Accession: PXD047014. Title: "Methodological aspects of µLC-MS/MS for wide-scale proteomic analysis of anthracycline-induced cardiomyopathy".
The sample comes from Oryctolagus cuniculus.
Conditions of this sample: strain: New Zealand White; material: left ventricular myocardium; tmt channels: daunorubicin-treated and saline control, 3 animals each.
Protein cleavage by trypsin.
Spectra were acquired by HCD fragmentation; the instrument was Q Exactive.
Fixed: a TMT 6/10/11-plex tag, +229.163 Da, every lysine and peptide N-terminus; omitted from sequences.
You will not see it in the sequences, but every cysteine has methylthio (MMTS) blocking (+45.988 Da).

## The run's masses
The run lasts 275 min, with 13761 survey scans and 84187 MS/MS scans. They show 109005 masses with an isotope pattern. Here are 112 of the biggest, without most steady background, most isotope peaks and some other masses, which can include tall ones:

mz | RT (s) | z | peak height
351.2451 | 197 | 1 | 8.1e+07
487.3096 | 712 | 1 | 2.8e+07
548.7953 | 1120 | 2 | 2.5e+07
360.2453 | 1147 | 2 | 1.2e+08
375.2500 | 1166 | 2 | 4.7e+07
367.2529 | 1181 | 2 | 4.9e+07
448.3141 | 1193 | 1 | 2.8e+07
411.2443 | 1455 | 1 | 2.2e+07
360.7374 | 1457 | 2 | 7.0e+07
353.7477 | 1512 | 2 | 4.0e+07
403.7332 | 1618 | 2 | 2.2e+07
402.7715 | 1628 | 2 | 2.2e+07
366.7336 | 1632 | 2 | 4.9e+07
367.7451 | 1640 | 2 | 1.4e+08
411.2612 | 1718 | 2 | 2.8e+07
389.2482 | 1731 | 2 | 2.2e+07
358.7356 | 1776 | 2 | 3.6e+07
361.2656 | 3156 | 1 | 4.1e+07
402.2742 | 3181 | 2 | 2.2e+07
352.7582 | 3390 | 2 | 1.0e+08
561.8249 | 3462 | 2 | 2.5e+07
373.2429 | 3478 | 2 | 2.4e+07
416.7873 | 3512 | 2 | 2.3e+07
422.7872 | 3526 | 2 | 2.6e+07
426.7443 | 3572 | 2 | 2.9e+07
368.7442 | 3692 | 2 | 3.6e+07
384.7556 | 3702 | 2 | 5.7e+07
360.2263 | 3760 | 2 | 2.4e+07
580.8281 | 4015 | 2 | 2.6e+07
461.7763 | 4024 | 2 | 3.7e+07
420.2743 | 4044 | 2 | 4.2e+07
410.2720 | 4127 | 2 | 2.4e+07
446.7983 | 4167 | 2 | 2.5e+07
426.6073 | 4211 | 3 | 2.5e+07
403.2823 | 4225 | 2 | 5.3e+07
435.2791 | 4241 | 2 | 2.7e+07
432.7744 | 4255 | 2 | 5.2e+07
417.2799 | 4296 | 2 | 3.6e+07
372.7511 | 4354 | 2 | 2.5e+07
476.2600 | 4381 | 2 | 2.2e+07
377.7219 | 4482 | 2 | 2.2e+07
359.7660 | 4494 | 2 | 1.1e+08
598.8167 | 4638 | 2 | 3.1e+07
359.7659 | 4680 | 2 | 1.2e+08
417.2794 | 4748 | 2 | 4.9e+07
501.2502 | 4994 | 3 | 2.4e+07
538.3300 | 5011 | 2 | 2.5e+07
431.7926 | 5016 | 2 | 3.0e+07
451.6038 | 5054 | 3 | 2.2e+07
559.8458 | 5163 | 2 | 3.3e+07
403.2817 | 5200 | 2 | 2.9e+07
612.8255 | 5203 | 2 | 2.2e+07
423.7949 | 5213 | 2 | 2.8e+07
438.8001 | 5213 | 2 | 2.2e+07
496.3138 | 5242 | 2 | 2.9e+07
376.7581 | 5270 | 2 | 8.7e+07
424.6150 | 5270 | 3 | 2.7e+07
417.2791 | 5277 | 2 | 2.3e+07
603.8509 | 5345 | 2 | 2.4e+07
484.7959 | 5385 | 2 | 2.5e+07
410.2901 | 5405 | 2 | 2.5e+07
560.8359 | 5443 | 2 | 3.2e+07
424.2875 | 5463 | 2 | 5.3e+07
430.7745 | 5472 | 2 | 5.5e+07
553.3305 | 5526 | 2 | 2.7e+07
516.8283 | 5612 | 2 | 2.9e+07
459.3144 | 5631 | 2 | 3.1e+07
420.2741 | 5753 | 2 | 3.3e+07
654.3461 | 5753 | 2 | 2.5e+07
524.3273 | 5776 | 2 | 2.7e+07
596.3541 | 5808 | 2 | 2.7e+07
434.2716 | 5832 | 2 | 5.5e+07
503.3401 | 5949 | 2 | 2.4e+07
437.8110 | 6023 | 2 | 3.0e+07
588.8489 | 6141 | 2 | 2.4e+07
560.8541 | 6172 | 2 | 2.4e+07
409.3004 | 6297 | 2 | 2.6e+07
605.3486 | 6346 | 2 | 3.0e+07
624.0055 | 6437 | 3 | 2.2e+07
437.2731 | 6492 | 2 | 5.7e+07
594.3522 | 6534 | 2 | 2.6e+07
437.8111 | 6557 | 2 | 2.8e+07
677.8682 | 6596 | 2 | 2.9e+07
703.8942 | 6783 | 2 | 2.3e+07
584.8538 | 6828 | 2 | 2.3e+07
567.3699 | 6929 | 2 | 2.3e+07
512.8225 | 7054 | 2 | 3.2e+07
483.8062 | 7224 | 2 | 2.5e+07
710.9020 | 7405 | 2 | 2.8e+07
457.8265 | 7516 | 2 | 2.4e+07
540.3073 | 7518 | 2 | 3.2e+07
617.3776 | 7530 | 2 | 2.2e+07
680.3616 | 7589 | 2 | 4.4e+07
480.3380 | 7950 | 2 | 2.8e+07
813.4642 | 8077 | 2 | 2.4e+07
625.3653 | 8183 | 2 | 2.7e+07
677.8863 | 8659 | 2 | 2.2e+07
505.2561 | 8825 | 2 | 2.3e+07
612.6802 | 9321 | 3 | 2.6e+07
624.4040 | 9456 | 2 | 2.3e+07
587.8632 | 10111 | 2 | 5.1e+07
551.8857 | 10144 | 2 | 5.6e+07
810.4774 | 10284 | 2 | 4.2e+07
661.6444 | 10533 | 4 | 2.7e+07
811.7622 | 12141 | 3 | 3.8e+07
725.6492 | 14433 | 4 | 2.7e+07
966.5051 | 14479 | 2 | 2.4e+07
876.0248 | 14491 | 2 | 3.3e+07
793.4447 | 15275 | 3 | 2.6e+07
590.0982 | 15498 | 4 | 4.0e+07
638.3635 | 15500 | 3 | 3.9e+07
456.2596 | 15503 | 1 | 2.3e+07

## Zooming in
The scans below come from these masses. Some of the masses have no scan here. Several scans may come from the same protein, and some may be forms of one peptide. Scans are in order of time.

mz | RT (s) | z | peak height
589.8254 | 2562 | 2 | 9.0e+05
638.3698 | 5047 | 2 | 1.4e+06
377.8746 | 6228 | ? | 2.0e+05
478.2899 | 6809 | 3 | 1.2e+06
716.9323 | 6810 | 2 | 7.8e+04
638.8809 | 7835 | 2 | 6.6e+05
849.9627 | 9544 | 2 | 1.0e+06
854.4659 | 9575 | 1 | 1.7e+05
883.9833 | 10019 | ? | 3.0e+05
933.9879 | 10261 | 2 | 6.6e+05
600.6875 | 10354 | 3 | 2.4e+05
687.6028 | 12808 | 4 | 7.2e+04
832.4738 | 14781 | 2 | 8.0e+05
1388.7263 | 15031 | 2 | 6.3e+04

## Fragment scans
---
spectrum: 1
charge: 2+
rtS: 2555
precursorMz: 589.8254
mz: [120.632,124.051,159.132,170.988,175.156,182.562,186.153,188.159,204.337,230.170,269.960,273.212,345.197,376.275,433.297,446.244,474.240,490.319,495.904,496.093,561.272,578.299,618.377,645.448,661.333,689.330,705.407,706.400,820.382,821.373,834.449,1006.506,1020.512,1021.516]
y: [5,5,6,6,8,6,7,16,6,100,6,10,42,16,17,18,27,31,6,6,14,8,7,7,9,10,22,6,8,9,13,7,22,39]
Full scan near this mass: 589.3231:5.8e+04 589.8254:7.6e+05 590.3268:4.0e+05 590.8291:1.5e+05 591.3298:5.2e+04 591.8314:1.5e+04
Peaks accounted for: 376.28 (y1); 433.30 (y2); 490.32 (y3); 618.38 (y4); 705.41 (y5); 834.45 (y6); 345.20 (b1); 474.24 (b2); 561.27 (b3); 689.33 (b4); 446.24 (a2); 661.33 (a4); 230.17 (intact tag)
Best candidate: DESQGGK
Assignment confidence: confident, 99%
Could also be: none found

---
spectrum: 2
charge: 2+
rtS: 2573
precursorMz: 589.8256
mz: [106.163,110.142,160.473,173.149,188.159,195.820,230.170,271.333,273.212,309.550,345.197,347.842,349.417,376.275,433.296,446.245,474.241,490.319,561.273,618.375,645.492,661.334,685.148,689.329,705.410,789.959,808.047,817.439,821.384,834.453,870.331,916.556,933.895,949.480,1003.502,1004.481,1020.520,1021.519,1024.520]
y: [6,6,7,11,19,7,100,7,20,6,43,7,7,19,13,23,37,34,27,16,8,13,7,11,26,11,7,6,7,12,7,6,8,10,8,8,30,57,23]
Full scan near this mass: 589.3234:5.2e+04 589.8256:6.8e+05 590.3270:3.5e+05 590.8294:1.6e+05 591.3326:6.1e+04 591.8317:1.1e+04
The same precursor as scan 1 and at about the same time. The peaks in common include that scan's b3, b4, y1, y2, y3, y4, y5 and y6.
Peaks accounted for: 376.28 (y1); 433.30 (y2); 490.32 (y3); 618.38 (y4); 705.41 (y5); 834.45 (y6); 345.20 (b1); 474.24 (b2); 561.27 (b3); 689.33 (b4); 446.25 (a2); 661.33 (a4); 230.17 (intact tag)
Best candidate: DESQGGK
Assignment confidence: confident, 99%
Could also be: none found

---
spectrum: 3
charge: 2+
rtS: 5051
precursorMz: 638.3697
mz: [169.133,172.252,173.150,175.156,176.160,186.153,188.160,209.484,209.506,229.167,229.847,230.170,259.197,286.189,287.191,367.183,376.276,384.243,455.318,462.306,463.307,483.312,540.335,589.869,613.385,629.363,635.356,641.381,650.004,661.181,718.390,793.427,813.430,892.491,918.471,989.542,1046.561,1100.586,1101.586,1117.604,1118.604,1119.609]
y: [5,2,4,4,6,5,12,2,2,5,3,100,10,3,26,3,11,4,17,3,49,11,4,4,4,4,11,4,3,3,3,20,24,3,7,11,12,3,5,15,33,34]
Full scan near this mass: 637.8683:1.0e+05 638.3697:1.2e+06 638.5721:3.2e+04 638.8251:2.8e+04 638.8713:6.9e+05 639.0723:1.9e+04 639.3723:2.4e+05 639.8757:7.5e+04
Peaks accounted for: 376.28 (y1); 463.31 (y2); 635.36 (y4); 793.43 (y6); 892.49 (y7); 989.54 (y8); 287.19 (b1); 384.24 (b2); 483.31 (b3); 540.34 (b4); 641.38 (b5); 813.43 (b7); 718.39 (y5-18); 259.20 (a1); 455.32 (a3); 613.39 (a5); 629.36 (prec-18^2+); 230.17 (intact tag)
Best candidate: GPVGTGDSK
Assignment confidence: confident, 99%
Could also be: none found

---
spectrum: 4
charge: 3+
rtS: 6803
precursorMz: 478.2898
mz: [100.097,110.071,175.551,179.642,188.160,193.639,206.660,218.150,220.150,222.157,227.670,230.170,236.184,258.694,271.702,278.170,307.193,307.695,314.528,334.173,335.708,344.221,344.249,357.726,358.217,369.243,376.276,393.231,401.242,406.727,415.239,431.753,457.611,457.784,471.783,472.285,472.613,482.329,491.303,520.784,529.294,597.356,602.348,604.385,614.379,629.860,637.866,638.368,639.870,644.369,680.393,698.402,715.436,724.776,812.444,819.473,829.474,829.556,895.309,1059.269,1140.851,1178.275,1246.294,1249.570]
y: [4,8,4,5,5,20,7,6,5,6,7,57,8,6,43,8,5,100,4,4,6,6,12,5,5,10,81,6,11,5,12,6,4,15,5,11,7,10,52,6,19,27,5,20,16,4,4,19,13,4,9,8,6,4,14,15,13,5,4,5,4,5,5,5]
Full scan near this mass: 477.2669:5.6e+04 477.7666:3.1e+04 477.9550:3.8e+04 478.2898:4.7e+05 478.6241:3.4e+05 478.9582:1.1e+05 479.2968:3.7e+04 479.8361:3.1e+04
Peaks accounted for: 376.28 (y1); 491.30 (y2); 604.39 (y3); 819.47 (y5); 193.64 (b1^2+); 614.38 (b3); 307.70 (b3^2+); 715.44 (b4); 358.22 (b4^2+); 829.47 (b5); 415.24 (b5^2+); 471.78 (b6^2+); 529.29 (b7^2+); 482.33 (b2-17); 597.36 (b3-17); 698.40 (b4-17); 812.44 (b5-17); 406.73 (b5-17^2+); 520.78 (b7-17^2+); 472.29 (prec-18^3+); 472.61 (prec-17^3+); 230.17 (intact tag)
Best candidate: RIDTNLDK
Assignment confidence: confident, 99%
Could also be: none found

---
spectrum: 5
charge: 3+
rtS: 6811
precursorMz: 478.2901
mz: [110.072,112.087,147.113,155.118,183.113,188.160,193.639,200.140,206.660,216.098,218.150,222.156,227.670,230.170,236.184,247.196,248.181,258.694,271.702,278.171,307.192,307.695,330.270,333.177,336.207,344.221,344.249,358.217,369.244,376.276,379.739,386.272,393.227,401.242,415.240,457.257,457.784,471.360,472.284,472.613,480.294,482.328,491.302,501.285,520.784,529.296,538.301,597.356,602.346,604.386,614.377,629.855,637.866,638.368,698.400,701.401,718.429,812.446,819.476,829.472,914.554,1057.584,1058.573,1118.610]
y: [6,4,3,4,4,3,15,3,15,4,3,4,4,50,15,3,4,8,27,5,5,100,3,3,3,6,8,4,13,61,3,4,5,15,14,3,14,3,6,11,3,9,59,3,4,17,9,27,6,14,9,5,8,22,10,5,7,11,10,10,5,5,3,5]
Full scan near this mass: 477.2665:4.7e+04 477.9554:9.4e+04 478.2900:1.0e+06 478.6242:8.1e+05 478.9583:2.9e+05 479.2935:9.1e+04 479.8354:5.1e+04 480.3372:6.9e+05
The same precursor as scan 4 and at about the same time. Shared peaks include that scan's b4^2+, b5, b5^2+, b7^2+, y1, y2, y3 and y5.
Peaks accounted for: 376.28 (y1); 491.30 (y2); 604.39 (y3); 718.43 (y4); 819.48 (y5); 386.27 (b1); 193.64 (b1^2+); 614.38 (b3); 307.70 (b3^2+); 358.22 (b4^2+); 829.47 (b5); 415.24 (b5^2+); 1057.58 (b7); 529.30 (b7^2+); 701.40 (y4-17); 482.33 (b2-17); 597.36 (b3-17); 698.40 (b4-17); 812.45 (b5-17); 520.78 (b7-17^2+); 471.36 (a2); 472.28 (prec-18^3+); 472.61 (prec-17^3+); 216.10 (internal TN); 112.09 (Imm-R-17); 230.17 (intact tag)
Best candidate: RIDTNLDK
Assignment confidence: confident, 99%
Could also be: none found

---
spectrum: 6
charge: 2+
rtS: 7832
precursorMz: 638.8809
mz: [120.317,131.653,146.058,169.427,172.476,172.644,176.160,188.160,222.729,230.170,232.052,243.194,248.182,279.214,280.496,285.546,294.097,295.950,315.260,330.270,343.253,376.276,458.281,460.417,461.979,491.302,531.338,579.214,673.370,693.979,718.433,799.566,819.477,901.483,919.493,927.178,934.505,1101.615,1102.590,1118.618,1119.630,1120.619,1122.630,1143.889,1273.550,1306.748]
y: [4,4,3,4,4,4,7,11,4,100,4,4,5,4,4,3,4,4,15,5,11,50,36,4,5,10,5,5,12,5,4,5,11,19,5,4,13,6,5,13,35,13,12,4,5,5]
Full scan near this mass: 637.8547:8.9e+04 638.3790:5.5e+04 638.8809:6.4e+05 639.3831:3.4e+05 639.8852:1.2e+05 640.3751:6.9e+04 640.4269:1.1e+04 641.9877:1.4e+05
Compared with scan 4, the neutral mass is about 156.10 Da lighter. Recurring here: scan 4's y1, y2 and y5. Moved by the same mass: that scan's b3 to 458.28 (b2 here), b5 to 673.37 (b4 here).
Peaks accounted for: 376.28 (y1); 491.30 (y2); 718.43 (y4); 819.48 (y5); 934.51 (y6); 343.25 (b1); 458.28 (b2); 673.37 (b4); 901.48 (b6); 315.26 (a1); 531.34 (a3); 230.17 (intact tag)
Best candidate: IDTNLDK
Assignment confidence: confident, 99%
Could also be: none found

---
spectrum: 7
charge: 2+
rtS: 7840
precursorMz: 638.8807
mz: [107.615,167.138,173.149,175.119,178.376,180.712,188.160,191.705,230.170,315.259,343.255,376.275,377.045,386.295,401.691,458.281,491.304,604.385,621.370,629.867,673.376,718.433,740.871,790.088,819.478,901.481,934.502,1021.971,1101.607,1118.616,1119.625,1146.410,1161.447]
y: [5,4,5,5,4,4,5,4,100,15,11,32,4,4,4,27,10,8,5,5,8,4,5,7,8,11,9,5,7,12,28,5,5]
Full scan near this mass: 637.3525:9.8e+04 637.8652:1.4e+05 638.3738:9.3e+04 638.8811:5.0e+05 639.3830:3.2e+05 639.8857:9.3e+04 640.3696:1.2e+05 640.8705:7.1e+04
The same precursor as scan 6 and at about the same time. Recurring here: that scan's b2, b4, b6, y1, y2, y4, y5 and y6.
Peaks accounted for: 376.28 (y1); 491.30 (y2); 604.39 (y3); 718.43 (y4); 819.48 (y5); 934.50 (y6); 343.26 (b1); 458.28 (b2); 673.38 (b4); 901.48 (b6); 315.26 (a1); 629.87 (prec-18^2+); 230.17 (intact tag)
Best candidate: IDTNLDK
Assignment confidence: confident, 99%
Could also be: none found

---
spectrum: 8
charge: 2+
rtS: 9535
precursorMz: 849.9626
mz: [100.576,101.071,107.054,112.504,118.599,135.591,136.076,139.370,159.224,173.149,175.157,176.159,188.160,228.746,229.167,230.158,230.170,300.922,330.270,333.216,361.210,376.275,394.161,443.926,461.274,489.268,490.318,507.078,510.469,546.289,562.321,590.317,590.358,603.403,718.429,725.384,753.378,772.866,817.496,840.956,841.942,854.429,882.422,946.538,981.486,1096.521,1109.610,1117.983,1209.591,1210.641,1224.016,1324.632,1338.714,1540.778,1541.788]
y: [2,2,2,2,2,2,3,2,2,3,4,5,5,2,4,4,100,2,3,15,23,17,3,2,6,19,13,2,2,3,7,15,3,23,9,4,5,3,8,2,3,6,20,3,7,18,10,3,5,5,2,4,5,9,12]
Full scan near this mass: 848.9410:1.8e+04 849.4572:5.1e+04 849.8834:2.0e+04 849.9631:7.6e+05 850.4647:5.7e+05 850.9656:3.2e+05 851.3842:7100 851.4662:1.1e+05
Peaks accounted for: 376.28 (y1); 490.32 (y2); 603.40 (y3); 718.43 (y4); 817.50 (y5); 946.54 (y6); 1109.61 (y7); 1210.64 (y8); 1338.71 (y9); 361.21 (b1); 489.27 (b2); 590.32 (b3); 753.38 (b4); 882.42 (b5); 981.49 (b6); 1096.52 (b7); 1209.59 (b8); 333.22 (a1); 461.27 (a2); 562.32 (a3); 725.38 (a4); 854.43 (a5); 840.96 (prec-18^2+); 394.16 (internal TYE); 101.07 (Imm-Q); 136.08 (Imm-Y); 230.17 (intact tag)
Best candidate: MQTYEVDLNK
Assignment confidence: confident, 99%
Could also be: none found

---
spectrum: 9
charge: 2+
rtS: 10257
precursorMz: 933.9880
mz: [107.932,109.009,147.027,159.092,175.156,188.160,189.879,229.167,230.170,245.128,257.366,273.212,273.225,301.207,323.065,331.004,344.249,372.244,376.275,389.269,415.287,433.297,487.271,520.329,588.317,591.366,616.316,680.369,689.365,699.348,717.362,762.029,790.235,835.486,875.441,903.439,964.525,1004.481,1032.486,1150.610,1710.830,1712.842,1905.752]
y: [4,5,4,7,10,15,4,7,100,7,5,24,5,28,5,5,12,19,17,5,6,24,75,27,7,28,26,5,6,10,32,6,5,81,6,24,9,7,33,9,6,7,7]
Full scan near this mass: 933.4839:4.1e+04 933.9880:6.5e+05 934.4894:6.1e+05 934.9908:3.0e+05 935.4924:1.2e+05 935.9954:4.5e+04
Peaks accounted for: 376.28 (y1); 433.30 (y2); 520.33 (y3); 591.37 (y4); 835.49 (y6); 964.53 (y7); 1150.61 (y8); 301.21 (b1); 372.24 (b2); 487.27 (b3); 616.32 (b4); 717.36 (b5); 903.44 (b6); 1032.49 (b7); 415.29 (y2-18); 699.35 (b5-18); 273.21 (a1); 344.25 (a2); 588.32 (a4); 689.37 (a5); 875.44 (a6); 245.13 (internal PF); 159.09 (Imm-W); 230.17 (intact tag)
Best candidate: AADETWEPFASGK
Assignment confidence: confident, 99%
Could also be: none found

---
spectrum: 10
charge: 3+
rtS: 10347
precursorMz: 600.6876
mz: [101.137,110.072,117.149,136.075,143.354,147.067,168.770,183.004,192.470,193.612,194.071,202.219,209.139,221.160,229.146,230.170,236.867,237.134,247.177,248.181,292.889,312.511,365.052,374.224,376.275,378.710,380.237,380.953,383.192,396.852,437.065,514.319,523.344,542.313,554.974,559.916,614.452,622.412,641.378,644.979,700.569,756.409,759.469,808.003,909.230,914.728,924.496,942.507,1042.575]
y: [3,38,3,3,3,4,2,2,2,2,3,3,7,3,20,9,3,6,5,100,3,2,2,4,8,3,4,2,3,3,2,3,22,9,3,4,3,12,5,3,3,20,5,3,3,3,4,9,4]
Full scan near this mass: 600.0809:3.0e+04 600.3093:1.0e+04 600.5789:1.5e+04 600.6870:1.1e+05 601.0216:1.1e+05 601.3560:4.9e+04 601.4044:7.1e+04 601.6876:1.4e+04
Peaks accounted for: 376.28 (y1); 523.34 (y2); 622.41 (y3); 759.47 (y4); 380.24 (y4^2+); 374.22 (b2); 542.31 (b4); 641.38 (b5); 756.41 (b6); 942.51 (b8); 924.50 (b8-18); 514.32 (a4); 383.19 (internal PAVD); 110.07 (Imm-H); 230.17 (intact tag)
Best candidate: GSPAVDVSVHVFK
Assignment confidence: confident, 99%
Could also be: none found

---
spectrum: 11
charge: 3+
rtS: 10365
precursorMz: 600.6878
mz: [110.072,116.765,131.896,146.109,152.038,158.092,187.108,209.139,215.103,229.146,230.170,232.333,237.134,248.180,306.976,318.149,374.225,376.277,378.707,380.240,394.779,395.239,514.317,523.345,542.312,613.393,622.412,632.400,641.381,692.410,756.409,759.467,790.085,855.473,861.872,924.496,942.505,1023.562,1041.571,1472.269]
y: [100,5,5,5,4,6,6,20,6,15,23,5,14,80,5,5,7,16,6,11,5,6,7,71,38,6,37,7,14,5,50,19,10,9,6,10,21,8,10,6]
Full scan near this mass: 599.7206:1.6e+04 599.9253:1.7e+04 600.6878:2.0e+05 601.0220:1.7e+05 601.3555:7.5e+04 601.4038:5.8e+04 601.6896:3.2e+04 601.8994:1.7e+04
Same precursor as scan 10 and at about the same time. Recurring here: that scan's b5, b6, b8, y1, y2, y3, y4 and y4^2+.
Peaks accounted for: 376.28 (y1); 523.35 (y2); 622.41 (y3); 759.47 (y4); 380.24 (y4^2+); 374.23 (b2); 542.31 (b4); 641.38 (b5); 756.41 (b6); 855.47 (b7); 942.51 (b8); 1041.57 (b9); 514.32 (y7-17^2+); 924.50 (b8-18); 1023.56 (b9-18); 187.11 (internal VS); 209.14 (internal VH-28); 215.10 (internal VD); 237.13 (internal VH); 110.07 (Imm-H); 230.17 (intact tag)
Best candidate: GSPAVDVSVHVFK
Assignment confidence: confident, 99%
Could also be: none found

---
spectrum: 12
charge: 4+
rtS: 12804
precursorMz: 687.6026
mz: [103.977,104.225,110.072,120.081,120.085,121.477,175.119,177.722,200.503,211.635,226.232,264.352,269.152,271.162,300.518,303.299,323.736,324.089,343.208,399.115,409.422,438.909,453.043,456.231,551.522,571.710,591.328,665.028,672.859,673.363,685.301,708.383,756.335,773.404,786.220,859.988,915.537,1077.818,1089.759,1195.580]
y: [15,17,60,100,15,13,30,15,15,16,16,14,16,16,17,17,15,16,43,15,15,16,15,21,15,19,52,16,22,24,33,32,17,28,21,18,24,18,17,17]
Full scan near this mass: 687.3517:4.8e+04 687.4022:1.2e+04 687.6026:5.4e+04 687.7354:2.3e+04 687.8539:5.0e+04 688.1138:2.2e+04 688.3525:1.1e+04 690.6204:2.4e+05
Peaks accounted for: 175.12 (y1); 456.23 (y4); 685.30 (y6); 756.34 (y7); 591.33 (b9^2+); 672.86 (b10^2+); 708.38 (b11^2+); 110.07 (Imm-H); 120.08 (Imm-F); 673.36 (b10^2+ isotope)
Best candidate: ALGISPFHEYAEVVFTANDSGHR with an M+1 precursor
Assignment confidence: probable, 90%
Could also be: none found

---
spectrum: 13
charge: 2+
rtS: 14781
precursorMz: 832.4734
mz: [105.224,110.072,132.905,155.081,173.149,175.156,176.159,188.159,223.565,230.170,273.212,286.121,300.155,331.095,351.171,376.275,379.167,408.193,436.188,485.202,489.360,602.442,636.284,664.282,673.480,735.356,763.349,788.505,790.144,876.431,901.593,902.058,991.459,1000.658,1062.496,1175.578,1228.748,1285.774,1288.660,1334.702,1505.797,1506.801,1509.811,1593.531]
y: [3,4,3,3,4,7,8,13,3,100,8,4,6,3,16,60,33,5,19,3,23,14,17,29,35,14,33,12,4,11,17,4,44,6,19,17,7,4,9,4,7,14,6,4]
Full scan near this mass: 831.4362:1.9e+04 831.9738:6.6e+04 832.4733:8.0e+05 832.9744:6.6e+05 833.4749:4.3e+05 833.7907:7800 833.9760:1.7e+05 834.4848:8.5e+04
Peaks accounted for: 376.28 (y1); 489.36 (y2); 602.44 (y3); 673.48 (y4); 788.51 (y5); 901.59 (y6); 1000.66 (y7); 1228.75 (y9); 1285.77 (y10); 379.17 (b1); 436.19 (b2); 664.28 (b4); 763.35 (b5); 876.43 (b6); 991.46 (b7); 1062.50 (b8); 1175.58 (b9); 1288.66 (b10); 351.17 (a1); 408.19 (a2); 636.28 (a4); 735.36 (a5); 155.08 (internal GP); 286.12 (internal GPM); 300.16 (internal LDA); 230.17 (intact tag)
Best candidate: CGPMVLDALIK
Assignment confidence: confident, 99%
Could also be: none found

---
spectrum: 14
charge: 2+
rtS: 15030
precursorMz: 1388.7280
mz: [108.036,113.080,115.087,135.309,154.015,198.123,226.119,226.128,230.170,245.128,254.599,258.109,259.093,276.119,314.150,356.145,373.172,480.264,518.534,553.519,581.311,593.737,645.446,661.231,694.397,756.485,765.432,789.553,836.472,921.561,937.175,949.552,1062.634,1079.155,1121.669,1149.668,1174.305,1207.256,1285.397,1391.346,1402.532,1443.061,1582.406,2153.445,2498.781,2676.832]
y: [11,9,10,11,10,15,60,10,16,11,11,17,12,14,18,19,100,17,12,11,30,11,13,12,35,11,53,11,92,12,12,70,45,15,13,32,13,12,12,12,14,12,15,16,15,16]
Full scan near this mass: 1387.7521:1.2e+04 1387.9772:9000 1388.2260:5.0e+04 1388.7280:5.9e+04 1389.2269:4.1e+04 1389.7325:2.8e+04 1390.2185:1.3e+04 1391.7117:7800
Peaks accounted for: 276.12 (y2); 373.17 (y3); 480.26 (b2); 581.31 (b3); 694.40 (b4); 765.43 (b5); 836.47 (b6); 949.55 (b7); 1062.63 (b8); 1149.67 (b9); 258.11 (y2-18); 259.09 (y2-17); 356.15 (y3-17); 921.56 (a7); 1121.67 (a9); 198.12 (internal PQ-28); 226.12 (internal PQ); 245.13 (internal PF); 230.17 (intact tag)
Best candidate: SYTIAALLSPFSYSTTAVVSNPQE with an M+1 precursor
Assignment confidence: probable, 90%
Could also be: none found

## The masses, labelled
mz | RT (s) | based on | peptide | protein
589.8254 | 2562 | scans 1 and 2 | DESQGGK | SDHB
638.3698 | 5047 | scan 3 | GPVGTGDSK | TTR
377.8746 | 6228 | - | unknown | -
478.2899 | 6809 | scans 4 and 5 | RIDTNLDK | SDHB
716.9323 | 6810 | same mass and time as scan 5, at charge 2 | RIDTNLDK | SDHB
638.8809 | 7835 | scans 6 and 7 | IDTNLDK | SDHB
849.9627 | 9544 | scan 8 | MQTYEVDLNK | SDHB
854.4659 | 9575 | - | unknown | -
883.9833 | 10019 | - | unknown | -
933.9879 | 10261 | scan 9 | AADETWEPFASGK | TTR
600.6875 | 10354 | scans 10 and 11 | GSPAVDVSVHVFK | TTR
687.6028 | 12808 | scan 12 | ALGISPFHEYAEVVFTANDSGHR with an M+1 precursor | TTR
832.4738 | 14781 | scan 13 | CGPMVLDALIK | SDHB
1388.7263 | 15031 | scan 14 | SYTIAALLSPFSYSTTAVVSNPQE with an M+1 precursor | TTR

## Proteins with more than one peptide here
- Scans 1, 2, 4, 5, 6, 7, 8 and 13: 5 peptides of Succinate dehydrogenase [ubiquinone] iron-sulfur subunit, mitochondrial (SDHB, Q0QEY9). These scans cover residues 49-69, 107-114 and 152-158 of its 247 residues.
- Scans 3, 9, 10, 11, 12 and 14: 5 peptides of Transthyretin (TTR, P07489). These scans cover residues 1-9, 22-34, 36-48 and 81-127 of its 127 residues.